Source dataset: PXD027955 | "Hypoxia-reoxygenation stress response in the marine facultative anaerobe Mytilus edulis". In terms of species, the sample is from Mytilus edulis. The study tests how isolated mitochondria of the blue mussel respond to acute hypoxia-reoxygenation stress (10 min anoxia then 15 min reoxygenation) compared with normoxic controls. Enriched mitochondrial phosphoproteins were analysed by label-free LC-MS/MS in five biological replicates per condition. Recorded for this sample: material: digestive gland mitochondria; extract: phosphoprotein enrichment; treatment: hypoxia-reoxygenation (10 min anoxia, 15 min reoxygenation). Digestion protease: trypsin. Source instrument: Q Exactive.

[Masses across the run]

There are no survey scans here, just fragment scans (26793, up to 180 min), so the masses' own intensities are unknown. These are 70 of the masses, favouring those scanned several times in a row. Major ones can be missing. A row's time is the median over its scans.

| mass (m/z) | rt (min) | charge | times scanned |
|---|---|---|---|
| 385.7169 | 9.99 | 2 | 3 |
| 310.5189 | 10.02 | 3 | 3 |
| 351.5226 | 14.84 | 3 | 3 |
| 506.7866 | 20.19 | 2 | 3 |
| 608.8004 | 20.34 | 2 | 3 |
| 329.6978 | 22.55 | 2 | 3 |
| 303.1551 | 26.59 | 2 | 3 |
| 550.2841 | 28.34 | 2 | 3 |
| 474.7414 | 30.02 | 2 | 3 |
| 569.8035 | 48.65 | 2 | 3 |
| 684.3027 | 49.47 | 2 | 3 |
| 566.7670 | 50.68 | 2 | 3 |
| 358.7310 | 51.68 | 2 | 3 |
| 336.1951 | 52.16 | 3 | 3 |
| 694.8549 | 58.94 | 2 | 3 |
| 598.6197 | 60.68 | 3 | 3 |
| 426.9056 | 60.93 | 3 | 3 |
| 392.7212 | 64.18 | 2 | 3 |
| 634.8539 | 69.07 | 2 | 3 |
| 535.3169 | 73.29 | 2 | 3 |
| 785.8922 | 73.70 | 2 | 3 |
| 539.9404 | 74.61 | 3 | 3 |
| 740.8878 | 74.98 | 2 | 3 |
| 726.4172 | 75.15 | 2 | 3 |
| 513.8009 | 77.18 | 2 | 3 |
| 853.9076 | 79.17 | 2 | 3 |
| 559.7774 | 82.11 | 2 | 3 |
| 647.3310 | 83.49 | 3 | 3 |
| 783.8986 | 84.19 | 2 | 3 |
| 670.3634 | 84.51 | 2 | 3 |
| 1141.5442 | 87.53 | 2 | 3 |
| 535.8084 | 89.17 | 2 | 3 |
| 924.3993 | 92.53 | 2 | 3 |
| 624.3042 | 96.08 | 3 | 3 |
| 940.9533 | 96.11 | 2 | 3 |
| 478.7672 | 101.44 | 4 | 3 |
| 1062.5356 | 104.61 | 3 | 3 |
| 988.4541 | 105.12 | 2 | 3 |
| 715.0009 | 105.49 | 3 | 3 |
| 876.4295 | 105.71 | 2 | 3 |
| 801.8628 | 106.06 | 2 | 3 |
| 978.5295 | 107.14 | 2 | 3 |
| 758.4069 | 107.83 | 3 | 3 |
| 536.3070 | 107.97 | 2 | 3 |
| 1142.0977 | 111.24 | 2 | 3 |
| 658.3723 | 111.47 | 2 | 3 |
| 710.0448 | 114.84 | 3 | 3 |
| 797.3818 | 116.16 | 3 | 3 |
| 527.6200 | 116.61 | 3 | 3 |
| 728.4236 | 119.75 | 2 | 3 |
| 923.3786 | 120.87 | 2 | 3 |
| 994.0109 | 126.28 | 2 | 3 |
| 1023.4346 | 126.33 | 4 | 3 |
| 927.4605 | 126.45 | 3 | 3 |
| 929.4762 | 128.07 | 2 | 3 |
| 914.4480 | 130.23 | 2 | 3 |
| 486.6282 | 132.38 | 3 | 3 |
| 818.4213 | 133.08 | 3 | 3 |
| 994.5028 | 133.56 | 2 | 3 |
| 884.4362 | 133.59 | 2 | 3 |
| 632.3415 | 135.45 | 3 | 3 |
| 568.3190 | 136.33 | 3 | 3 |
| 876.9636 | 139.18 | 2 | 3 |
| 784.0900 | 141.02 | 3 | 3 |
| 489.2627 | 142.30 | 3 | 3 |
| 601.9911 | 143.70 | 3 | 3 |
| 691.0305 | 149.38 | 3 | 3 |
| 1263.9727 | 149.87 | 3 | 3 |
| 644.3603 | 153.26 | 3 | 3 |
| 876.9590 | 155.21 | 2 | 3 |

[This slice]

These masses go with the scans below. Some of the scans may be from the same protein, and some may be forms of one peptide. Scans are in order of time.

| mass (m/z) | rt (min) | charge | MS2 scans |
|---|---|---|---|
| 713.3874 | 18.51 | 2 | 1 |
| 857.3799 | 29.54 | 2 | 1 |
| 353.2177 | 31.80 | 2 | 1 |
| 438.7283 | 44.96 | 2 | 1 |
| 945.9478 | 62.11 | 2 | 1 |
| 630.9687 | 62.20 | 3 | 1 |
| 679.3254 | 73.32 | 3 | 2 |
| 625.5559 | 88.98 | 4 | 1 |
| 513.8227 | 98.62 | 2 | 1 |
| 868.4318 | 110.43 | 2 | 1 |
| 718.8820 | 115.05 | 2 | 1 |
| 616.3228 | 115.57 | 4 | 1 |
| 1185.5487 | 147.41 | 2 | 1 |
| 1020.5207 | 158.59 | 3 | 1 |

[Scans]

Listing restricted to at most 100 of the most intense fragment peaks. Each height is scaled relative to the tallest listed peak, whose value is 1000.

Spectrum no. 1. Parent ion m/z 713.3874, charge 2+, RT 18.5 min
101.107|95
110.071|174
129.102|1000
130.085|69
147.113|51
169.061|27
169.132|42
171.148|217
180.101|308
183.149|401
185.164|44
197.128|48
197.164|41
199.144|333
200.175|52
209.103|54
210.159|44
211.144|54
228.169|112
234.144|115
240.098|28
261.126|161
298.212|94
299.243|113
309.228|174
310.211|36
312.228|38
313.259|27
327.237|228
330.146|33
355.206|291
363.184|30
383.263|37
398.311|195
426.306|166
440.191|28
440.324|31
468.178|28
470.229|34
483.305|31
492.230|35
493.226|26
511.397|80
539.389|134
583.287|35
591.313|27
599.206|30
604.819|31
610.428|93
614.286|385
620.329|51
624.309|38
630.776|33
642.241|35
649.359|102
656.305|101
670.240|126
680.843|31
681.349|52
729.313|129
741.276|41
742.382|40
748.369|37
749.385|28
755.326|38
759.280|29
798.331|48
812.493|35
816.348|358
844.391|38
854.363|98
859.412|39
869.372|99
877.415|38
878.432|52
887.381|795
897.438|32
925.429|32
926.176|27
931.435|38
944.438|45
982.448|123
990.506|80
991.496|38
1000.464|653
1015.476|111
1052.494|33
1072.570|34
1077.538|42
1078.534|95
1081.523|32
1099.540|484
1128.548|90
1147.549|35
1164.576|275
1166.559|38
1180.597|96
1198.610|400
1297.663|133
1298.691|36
What each peak is: 147.113 y1 | 355.206 y3 | 470.229 y4 | 614.286 y6 | 729.313 y7 | 816.348 y8 | 887.381 y9 | 1000.464 y10 | 1099.540 y11 | 1198.610 y12 | 1297.663 y13 | 228.169 b2 | 327.237 b3 | 426.306 b4 | 539.389 b5 | 610.428 b6 | 812.493 b8 | 604.819 b12^2 | 129.102 y1-18 | 130.085 y1-17 | 798.331 y8-18 | 869.372 y9-18 | 982.448 y10-18 | 492.230 y10-17^2 | 1081.523 y11-18 | 1180.597 y12-18 | 210.159 b2-18 | 211.144 b2-17 | 309.228 b3-18 | 310.211 b3-17 | 101.107 a1 | 200.175 a2 | 299.243 a3 | 398.311 a4 | 511.397 a5 | 171.148 int. VV-28 | 199.144 int. VV | 209.103 int. HA | 298.212 int. VVV | 312.228 int. VVI | 383.263 int. VVIA | 110.071 immonium H
Best candidate: KVVVIASDGSDHAK 99%

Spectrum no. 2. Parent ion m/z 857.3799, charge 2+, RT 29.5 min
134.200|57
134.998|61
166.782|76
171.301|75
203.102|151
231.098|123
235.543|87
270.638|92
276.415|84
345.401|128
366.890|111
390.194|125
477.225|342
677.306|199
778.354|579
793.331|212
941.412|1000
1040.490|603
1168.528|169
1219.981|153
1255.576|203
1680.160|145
What each peak is: 390.194 y3 | 477.225 y4 | 677.306 y6 | 778.354 y7 | 941.412 y8 | 1040.490 y9 | 1168.528 y10 | 1255.576 y11 | 231.098 b2 | 203.102 a2
Best candidate: TENNSQVYTAESNEK 99%

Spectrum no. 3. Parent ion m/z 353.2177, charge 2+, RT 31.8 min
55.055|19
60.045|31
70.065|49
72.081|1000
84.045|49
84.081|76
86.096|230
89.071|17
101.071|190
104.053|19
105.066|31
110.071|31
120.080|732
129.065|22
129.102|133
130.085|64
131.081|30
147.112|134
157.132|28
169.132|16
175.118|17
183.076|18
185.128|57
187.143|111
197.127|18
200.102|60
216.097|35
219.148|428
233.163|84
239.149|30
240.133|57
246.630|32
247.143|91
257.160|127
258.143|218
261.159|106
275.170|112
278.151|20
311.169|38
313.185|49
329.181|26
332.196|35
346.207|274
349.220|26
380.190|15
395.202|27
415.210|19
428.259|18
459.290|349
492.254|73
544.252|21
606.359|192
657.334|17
What each peak is: 147.112 y1 | 459.290 y5 | 606.359 y6 | 247.143 b2 | 346.207 b3 | 129.102 y1-18 | 130.085 y1-17 | 219.148 a2 | 313.185 int. VVGG | 72.081 immonium V | 84.081 immonium K-17 | 120.080 immonium F
Best candidate: VFVVGGK 99%

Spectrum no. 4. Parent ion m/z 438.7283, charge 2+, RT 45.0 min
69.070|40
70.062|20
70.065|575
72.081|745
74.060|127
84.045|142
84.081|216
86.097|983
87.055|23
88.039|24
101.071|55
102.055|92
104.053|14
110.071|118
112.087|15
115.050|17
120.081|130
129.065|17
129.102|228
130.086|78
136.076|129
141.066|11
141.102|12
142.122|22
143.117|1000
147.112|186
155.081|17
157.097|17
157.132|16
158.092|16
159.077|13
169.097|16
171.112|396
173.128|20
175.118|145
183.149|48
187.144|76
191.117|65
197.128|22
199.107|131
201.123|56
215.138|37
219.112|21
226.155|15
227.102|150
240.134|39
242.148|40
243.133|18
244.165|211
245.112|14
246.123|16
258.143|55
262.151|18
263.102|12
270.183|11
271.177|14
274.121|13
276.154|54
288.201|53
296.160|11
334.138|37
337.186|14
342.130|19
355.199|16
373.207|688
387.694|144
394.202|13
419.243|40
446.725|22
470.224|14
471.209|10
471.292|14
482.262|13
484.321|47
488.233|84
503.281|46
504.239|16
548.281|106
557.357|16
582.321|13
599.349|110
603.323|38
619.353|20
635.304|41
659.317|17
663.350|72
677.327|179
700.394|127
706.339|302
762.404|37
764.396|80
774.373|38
What each peak is: 147.112 y1 | 276.154 y2 | 373.207 y3 | 488.233 y4 | 635.304 y5 | 706.339 y6 | 171.112 b2 | 242.148 b3 | 504.239 b5 | 129.102 y1-18 | 130.086 y1-17 | 258.143 y2-18 | 355.199 y3-18 | 470.224 y4-18 | 471.209 y4-17 | 394.202 y7-18^2 | 143.117 a2 | 191.117 int. AF-28 | 199.107 int. PE-28 | 219.112 int. AF | 227.102 int. PE | 263.102 int. FD | 334.138 int. AFD | 342.130 int. DPE | 70.065 immonium P | 72.081 immonium V | 84.045 immonium E-18 | 84.081 immonium K-17 | 88.039 immonium D | 102.055 immonium E | 120.081 immonium F
Best candidate: AVAFDPEK 99%

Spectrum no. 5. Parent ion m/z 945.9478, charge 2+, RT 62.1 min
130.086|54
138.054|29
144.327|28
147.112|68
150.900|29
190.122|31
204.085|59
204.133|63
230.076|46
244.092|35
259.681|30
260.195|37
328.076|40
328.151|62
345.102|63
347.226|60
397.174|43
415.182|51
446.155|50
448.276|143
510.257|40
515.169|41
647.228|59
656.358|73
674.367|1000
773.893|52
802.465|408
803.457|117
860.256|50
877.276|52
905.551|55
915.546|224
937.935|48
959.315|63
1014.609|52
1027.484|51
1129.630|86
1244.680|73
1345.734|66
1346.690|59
What each peak is: 147.112 y1 | 260.195 y2 | 347.226 y3 | 448.276 y4 | 674.367 y6 | 802.465 y7 | 915.546 y8 | 1014.609 y9 | 1129.630 y10 | 1244.680 y11 | 1345.734 y12 | 773.893 y14^2 | 230.076 b2 | 345.102 b3 | 647.228 b6 | 877.276 b8 | 130.086 y1-17 | 656.358 y6-18 | 328.076 b3-17 | 860.256 b8-17 | 959.315 b9-17 | 328.151 int. PET | 415.182 int. PETS
Best candidate: DNDSNTDDVIKPETSIK 99%

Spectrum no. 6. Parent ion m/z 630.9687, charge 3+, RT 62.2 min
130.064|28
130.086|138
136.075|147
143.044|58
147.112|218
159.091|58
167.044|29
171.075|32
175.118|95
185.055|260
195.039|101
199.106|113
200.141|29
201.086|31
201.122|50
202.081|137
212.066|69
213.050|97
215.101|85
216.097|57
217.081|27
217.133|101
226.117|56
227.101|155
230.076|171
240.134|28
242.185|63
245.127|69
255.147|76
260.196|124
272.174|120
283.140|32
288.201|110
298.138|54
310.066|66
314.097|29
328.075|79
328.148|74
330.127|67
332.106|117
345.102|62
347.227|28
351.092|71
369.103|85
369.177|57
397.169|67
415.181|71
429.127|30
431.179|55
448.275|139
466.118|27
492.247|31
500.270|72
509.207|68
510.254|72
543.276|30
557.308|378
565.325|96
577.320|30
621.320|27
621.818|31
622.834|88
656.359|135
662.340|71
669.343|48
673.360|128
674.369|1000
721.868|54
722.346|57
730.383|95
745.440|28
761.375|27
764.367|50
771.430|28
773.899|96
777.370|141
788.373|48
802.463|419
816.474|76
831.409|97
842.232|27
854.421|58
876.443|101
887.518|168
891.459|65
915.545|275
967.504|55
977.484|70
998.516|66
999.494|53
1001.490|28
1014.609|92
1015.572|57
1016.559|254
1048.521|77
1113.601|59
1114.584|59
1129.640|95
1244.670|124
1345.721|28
The same neutral mass as scan 5, at another charge and at about the same time. The peaks in common include scan 5's y6, y7, y8, y9, y10, y11, y12 and y14^2.
What each peak is: 147.112 y1 | 260.196 y2 | 347.227 y3 | 448.275 y4 | 577.320 y5 | 674.369 y6 | 802.463 y7 | 915.545 y8 | 1014.609 y9 | 1129.640 y10 | 565.325 y10^2 | 1244.670 y11 | 622.834 y11^2 | 1345.721 y12 | 673.360 y12^2 | 730.383 y13^2 | 773.899 y14^2 | 831.409 y15^2 | 230.076 b2 | 345.102 b3 | 130.086 y1-17 | 242.185 y2-18 | 656.359 y6-18 | 721.868 y13-17^2 | 212.066 b2-18 | 213.050 b2-17 | 328.075 b3-17 | 202.081 a2 | 199.106 int. PE-28 | 201.122 int. SI | 215.101 int. DV | 216.097 int. NT | 217.081 int. TD | 227.101 int. PE | 314.097 int. TDD-18 | 328.148 int. PET | 330.127 int. DDV | 332.106 int. TDD | 415.181 int. PETS
Best candidate: DNDSNTDDVIKPETSIK 99%
Likely co-fragmented peptide: FPEAAEKDILK [z=2] - 245.127 b2 | 745.440 y6 | 816.474 y7 | 887.518 y8 | 1001.490 b9 | 1016.559 y9

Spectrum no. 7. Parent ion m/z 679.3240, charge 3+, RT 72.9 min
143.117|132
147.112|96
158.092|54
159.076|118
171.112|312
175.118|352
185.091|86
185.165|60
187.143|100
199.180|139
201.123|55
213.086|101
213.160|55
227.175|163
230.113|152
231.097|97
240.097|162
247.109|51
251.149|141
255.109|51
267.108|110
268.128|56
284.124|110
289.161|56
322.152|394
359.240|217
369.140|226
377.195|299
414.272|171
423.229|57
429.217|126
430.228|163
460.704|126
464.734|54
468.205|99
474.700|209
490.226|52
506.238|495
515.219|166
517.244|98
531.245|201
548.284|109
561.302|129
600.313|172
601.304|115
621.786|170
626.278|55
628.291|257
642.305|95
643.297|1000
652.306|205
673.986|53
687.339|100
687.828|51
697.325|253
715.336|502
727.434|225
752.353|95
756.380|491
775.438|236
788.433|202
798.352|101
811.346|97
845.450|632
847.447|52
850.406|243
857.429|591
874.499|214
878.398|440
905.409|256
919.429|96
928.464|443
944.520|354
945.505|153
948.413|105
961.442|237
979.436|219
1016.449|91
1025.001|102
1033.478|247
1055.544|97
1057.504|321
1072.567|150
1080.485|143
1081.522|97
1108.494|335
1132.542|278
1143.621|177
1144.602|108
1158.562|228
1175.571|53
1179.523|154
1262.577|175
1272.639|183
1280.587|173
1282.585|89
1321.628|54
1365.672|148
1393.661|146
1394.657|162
What each peak is: 175.118 y1 | 377.195 y3 | 506.238 y4 | 643.297 y5 | 322.152 y5^2 | 756.380 y6 | 857.429 y7 | 429.217 y7^2 | 928.464 y8 | 464.734 y8^2 | 1057.504 y9 | 1158.562 y10 | 1321.628 y11 | 515.219 b4 | 715.336 b6 | 878.398 b7 | 979.436 b8 | 490.226 b8^2 | 1108.494 b9 | 1179.523 b10 | 1280.587 b11 | 1393.661 b12 | 697.325 b12^2 | 158.092 y1-17 | 626.278 y5-17 | 652.306 y11-18^2 | 255.109 b2-17 | 961.442 b8-18 | 1262.577 b11-18 | 687.339 a6 | 850.406 a7 | 201.123 int. LS | 213.086 int. TE-18 | 231.097 int. TE | 251.149 int. LH | 267.108 int. HE | 1394.657 b12 13C
Best candidate: DRENLSYTEATLHEAMR 99%

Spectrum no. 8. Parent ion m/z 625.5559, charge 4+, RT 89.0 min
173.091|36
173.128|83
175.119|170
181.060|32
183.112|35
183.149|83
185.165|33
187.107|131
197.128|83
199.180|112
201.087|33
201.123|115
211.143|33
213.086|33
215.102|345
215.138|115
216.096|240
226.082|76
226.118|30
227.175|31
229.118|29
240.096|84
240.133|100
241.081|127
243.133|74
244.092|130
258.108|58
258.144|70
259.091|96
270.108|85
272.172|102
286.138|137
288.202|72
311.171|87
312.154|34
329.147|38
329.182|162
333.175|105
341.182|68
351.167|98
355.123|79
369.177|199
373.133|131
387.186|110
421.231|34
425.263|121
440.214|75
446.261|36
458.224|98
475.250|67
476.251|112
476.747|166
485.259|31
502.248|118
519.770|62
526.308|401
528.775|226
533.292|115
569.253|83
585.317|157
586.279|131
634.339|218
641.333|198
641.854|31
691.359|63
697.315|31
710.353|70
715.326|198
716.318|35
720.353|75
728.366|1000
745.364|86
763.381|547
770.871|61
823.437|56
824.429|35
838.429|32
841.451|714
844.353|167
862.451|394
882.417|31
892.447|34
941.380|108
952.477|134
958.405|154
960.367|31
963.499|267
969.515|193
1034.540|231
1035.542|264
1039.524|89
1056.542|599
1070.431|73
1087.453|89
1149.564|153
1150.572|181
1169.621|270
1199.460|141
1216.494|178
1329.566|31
What each peak is: 175.119 y1 | 288.202 y2 | 425.263 y3 | 526.308 y4 | 641.333 y5 | 728.366 y6 | 841.451 y7 | 421.231 y7^2 | 969.515 y8 | 485.259 y8^2 | 1056.542 y9 | 528.775 y9^2 | 1169.621 y10 | 585.317 y10^2 | 641.854 y11^2 | 892.447 y15^2 | 258.144 b2 | 329.182 b3 | 458.224 b4 | 586.279 b5 | 715.326 b6 | 958.405 b8 | 1087.453 b9 | 1216.494 b10 | 1329.566 b11 | 710.353 y6-18 | 823.437 y7-18 | 824.429 y7-17 | 952.477 y8-17 | 476.251 y8-18^2 | 476.747 y8-17^2 | 1039.524 y9-17 | 519.770 y9-18^2 | 240.133 b2-18 | 311.171 b3-18 | 312.154 b3-17 | 440.214 b4-18 | 569.253 b5-17 | 697.315 b6-18 | 941.380 b8-17 | 1070.431 b9-17 | 1199.460 b10-17 | 173.091 int. EA-28 | 173.128 int. LS-28 | 183.112 int. LS-18 | 199.180 int. IL-28 | 201.087 int. EA | 201.123 int. LS | 215.138 int. EI-28 | 216.096 int. SQ | 226.082 int. EN-18 | 227.175 int. IL | 240.096 int. EQ-18 | 241.081 int. EE-18 | 243.133 int. EI | 244.092 int. EN | 258.108 int. EQ | 259.091 int. EE | 329.147 int. AEQ | 355.123 int. EEN-18 | 373.133 int. EEN
Best candidate: KEAEQEENEEILSQLSDTHLR picked at isotope +1 99%

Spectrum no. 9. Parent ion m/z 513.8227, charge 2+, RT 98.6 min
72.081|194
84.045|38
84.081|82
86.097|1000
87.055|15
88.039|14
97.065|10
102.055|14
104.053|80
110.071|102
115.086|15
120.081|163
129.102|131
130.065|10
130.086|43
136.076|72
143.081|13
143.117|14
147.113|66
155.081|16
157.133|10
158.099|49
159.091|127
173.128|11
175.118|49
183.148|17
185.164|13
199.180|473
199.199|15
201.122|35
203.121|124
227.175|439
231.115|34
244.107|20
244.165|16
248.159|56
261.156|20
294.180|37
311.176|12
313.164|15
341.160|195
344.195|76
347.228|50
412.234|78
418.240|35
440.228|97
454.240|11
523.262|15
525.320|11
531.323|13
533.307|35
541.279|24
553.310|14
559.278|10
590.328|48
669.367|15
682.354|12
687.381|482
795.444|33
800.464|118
What each peak is: 147.113 y1 | 248.159 y2 | 347.228 y3 | 533.307 y4 | 590.328 y5 | 687.381 y6 | 344.195 y6^2 | 800.464 y7 | 227.175 b2 | 129.102 y1-18 | 130.086 y1-17 | 669.367 y6-18 | 199.180 a2 | 155.081 int. PG | 173.128 int. VT-28 | 201.122 int. VT | 244.107 int. GW | 341.160 int. PGW | 440.228 int. PGWV | 541.279 int. PGWVT | 72.081 immonium V | 84.081 immonium K-17 | 86.097 immonium L/I | 159.091 immonium W
Best candidate: ILIPGWVTK 99%

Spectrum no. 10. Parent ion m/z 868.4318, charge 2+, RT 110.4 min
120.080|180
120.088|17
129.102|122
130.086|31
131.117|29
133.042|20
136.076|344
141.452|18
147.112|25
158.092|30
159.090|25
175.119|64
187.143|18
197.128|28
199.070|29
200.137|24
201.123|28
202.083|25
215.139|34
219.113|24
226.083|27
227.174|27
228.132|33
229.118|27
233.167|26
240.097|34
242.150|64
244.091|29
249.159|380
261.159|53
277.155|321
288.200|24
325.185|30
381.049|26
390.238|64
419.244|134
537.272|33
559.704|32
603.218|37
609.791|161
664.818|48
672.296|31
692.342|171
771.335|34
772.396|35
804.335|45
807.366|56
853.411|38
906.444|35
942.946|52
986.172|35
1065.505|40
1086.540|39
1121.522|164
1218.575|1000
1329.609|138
What each peak is: 175.119 y1 | 288.200 y2 | 419.244 y3 | 692.342 y6 | 807.366 y7 | 1121.522 y11 | 1218.575 y12 | 609.791 y12^2 | 277.155 b2 | 390.238 b3 | 158.092 y1-17 | 1329.609 y13-17 | 664.818 y13-18^2 | 249.159 a2 | 201.123 int. SL | 202.083 int. GGS | 227.174 int. IL | 229.118 int. LD | 242.150 int. LQ | 136.076 immonium Y
Best candidate: YILQPGGSLDASDMLR 90%

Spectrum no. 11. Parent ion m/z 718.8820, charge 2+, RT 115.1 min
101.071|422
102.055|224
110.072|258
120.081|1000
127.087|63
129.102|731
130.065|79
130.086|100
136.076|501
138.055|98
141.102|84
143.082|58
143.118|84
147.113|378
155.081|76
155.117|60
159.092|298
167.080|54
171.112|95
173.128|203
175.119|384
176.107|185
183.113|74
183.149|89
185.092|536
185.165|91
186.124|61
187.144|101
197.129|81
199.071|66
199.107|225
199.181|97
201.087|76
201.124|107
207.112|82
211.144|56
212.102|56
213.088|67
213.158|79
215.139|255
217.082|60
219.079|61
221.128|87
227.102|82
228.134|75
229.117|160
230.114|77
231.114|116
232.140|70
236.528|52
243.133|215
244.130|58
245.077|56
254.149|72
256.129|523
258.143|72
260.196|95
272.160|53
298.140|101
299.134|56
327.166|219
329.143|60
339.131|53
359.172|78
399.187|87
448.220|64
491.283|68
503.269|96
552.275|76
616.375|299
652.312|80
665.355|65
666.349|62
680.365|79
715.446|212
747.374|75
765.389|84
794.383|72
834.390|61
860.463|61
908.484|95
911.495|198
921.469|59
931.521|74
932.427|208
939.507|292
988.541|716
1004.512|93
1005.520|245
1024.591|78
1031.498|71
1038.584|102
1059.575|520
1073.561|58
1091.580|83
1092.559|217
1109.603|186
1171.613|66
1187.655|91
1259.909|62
What each peak is: 147.113 y1 | 491.283 y5 | 939.507 y9 | 1038.584 y10 | 199.107 b2 | 399.187 b4 | 129.102 y1-18 | 130.086 y1-17 | 171.112 a2 | 102.055 immonium E | 120.081 immonium F
Best candidate: TPEAVTSFLSGLSK 65% / anything else 35%

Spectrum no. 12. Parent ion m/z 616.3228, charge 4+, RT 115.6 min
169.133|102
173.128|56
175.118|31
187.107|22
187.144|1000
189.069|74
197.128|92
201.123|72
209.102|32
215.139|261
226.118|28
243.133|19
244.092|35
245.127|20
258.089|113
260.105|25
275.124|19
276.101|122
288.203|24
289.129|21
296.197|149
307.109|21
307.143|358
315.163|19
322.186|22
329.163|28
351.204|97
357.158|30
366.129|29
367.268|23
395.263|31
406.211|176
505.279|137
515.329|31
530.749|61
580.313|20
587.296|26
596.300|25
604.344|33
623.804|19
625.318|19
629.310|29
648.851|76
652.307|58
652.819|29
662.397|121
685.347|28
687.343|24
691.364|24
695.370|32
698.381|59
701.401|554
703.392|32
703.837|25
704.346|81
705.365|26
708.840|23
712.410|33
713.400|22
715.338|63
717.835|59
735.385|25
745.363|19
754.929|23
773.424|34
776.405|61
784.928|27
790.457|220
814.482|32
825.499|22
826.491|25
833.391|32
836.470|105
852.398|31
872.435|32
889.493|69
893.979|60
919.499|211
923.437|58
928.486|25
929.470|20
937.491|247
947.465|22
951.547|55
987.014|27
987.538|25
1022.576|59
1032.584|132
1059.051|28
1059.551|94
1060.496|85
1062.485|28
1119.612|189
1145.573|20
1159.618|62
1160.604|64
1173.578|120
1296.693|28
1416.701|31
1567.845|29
What each peak is: 307.143 y2 | 406.211 y3 | 505.279 y4 | 604.344 y5 | 701.401 y6 | 351.204 y6^2 | 814.482 y7 | 951.547 y8 | 1022.576 y9 | 580.313 y10^2 | 1296.693 y11 | 648.851 y11^2 | 698.381 y12^2 | 754.929 y13^2 | 836.470 y14^2 | 893.979 y15^2 | 937.491 y16^2 | 625.318 y16^3 | 987.014 y17^2 | 1059.051 y19^2 | 215.139 b2 | 928.486 y16-18^2 | 197.128 b2-18 | 872.435 b16-18^2 | 187.144 a2 | 187.107 int. SV | 189.069 int. MG | 209.102 int. HA | 258.089 int. MGS-18 | 260.105 int. VC(+57.02) | 275.124 int. HH | 276.101 int. MGS | 296.197 int. PVV | 322.186 int. AHI | 366.129 int. SDY | 395.263 int. PVVV
Best candidate: TIMGSVSDYLVHHAHIPVVVC(+57.02)K 99%

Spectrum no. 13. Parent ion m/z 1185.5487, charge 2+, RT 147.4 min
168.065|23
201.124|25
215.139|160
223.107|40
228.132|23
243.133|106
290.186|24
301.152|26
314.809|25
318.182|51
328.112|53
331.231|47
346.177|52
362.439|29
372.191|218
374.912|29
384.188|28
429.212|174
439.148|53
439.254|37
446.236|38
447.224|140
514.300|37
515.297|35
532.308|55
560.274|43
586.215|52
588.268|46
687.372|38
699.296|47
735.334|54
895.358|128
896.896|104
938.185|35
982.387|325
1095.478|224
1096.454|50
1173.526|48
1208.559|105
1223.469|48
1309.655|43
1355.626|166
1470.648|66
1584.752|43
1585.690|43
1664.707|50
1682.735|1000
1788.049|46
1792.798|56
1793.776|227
What each peak is: 331.231 y3 | 735.334 y6 | 895.358 y7 | 982.387 y8 | 1095.478 y9 | 1208.559 y10 | 1355.626 y11 | 1470.648 y12 | 1585.690 y13 | 1682.735 y14 | 243.133 b2 | 447.224 b4 | 1664.707 y14-18 | 1792.798 y15-18 | 1793.776 y15-17 | 896.896 y15-18^2 | 372.191 b3-18 | 429.212 b4-18 | 215.139 a2 | 201.124 int. LS | 318.182 int. LFG | 328.112 int. PDD | 446.236 int. FGIQ | 588.268 int. PDDFL
Best candidate: ELFGIQPDDFLLSC(+57.02)C(+57.02)DEALK 99%

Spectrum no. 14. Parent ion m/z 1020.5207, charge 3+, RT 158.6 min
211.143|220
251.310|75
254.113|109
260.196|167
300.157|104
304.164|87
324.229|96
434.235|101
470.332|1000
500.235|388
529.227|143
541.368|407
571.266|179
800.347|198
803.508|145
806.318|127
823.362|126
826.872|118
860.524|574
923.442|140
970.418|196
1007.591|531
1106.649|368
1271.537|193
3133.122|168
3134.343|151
What each peak is: no ion series assigned
Best candidate: unknown

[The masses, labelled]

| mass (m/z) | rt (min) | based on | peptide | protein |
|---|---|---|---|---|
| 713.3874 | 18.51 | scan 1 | KVVVIASDGSDHAK | UspA domain-containing protein (A0A8S3TL51) |
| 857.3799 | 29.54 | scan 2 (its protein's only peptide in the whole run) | TENNSQVYTAESNEK | PH domain-containing protein (A0A8S3QH73) (rests on one peptide) |
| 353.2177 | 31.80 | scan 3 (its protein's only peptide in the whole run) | VFVVGGK | Uncharacterized protein (A0A8S3SVM6) (rests on one peptide) |
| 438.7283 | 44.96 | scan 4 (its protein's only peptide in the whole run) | AVAFDPEK | SQOR (A0A8S3TYS5) (rests on one peptide) |
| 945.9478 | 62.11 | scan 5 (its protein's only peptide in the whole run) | DNDSNTDDVIKPETSIK | AKAP1 (A0A8S3TAB0) (rests on one peptide) |
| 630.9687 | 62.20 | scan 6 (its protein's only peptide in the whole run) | DNDSNTDDVIKPETSIK | AKAP1 (A0A8S3TAB0) (rests on one peptide) |
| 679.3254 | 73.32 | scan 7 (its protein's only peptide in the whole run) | DRENLSYTEATLHEAMR | Steroid 21-hydroxylase (A0A8S3TAC0) (rests on one peptide) |
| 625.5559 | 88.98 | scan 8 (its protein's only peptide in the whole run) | KEAEQEENEEILSQLSDTHLR picked at isotope +1 | Steroid 21-hydroxylase (A0A8S3TAC0) (rests on one peptide) |
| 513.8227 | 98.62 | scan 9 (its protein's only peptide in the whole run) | ILIPGWVTK | ABCD3 (A0A8S3TNV2) (rests on one peptide) |
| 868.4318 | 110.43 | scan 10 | YILQPGGSLDASDMLR | THOP1 (A0A8S3VGP3) |
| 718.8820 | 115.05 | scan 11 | TPEAVTSFLSGLSK (uncertain) | THOP1 (A0A8S3VGP3), if the peptide is right |
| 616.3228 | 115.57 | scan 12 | TIMGSVSDYLVHHAHIPVVVC(+57.02)K | UspA domain-containing protein (A0A8S3TL51) |
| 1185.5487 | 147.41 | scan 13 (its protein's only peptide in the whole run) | ELFGIQPDDFLLSC(+57.02)C(+57.02)DEALK | PIP5K (A0A8S3RTT8) (rests on one peptide) |
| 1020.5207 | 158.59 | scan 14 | unassigned | - |

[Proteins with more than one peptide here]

- Scans 1 and 12: 2 peptides of UspA domain-containing protein (MEDL_42557, A0A8S3TL51). These scans cover residues 6-19 and 129-150 of its 163 residues.
- Scans 7 and 8: 2 peptides of Steroid 21-hydroxylase (MEDL_43510, A0A8S3TAC0). These scans cover residues 310-330 and 383-399 of its 538 residues.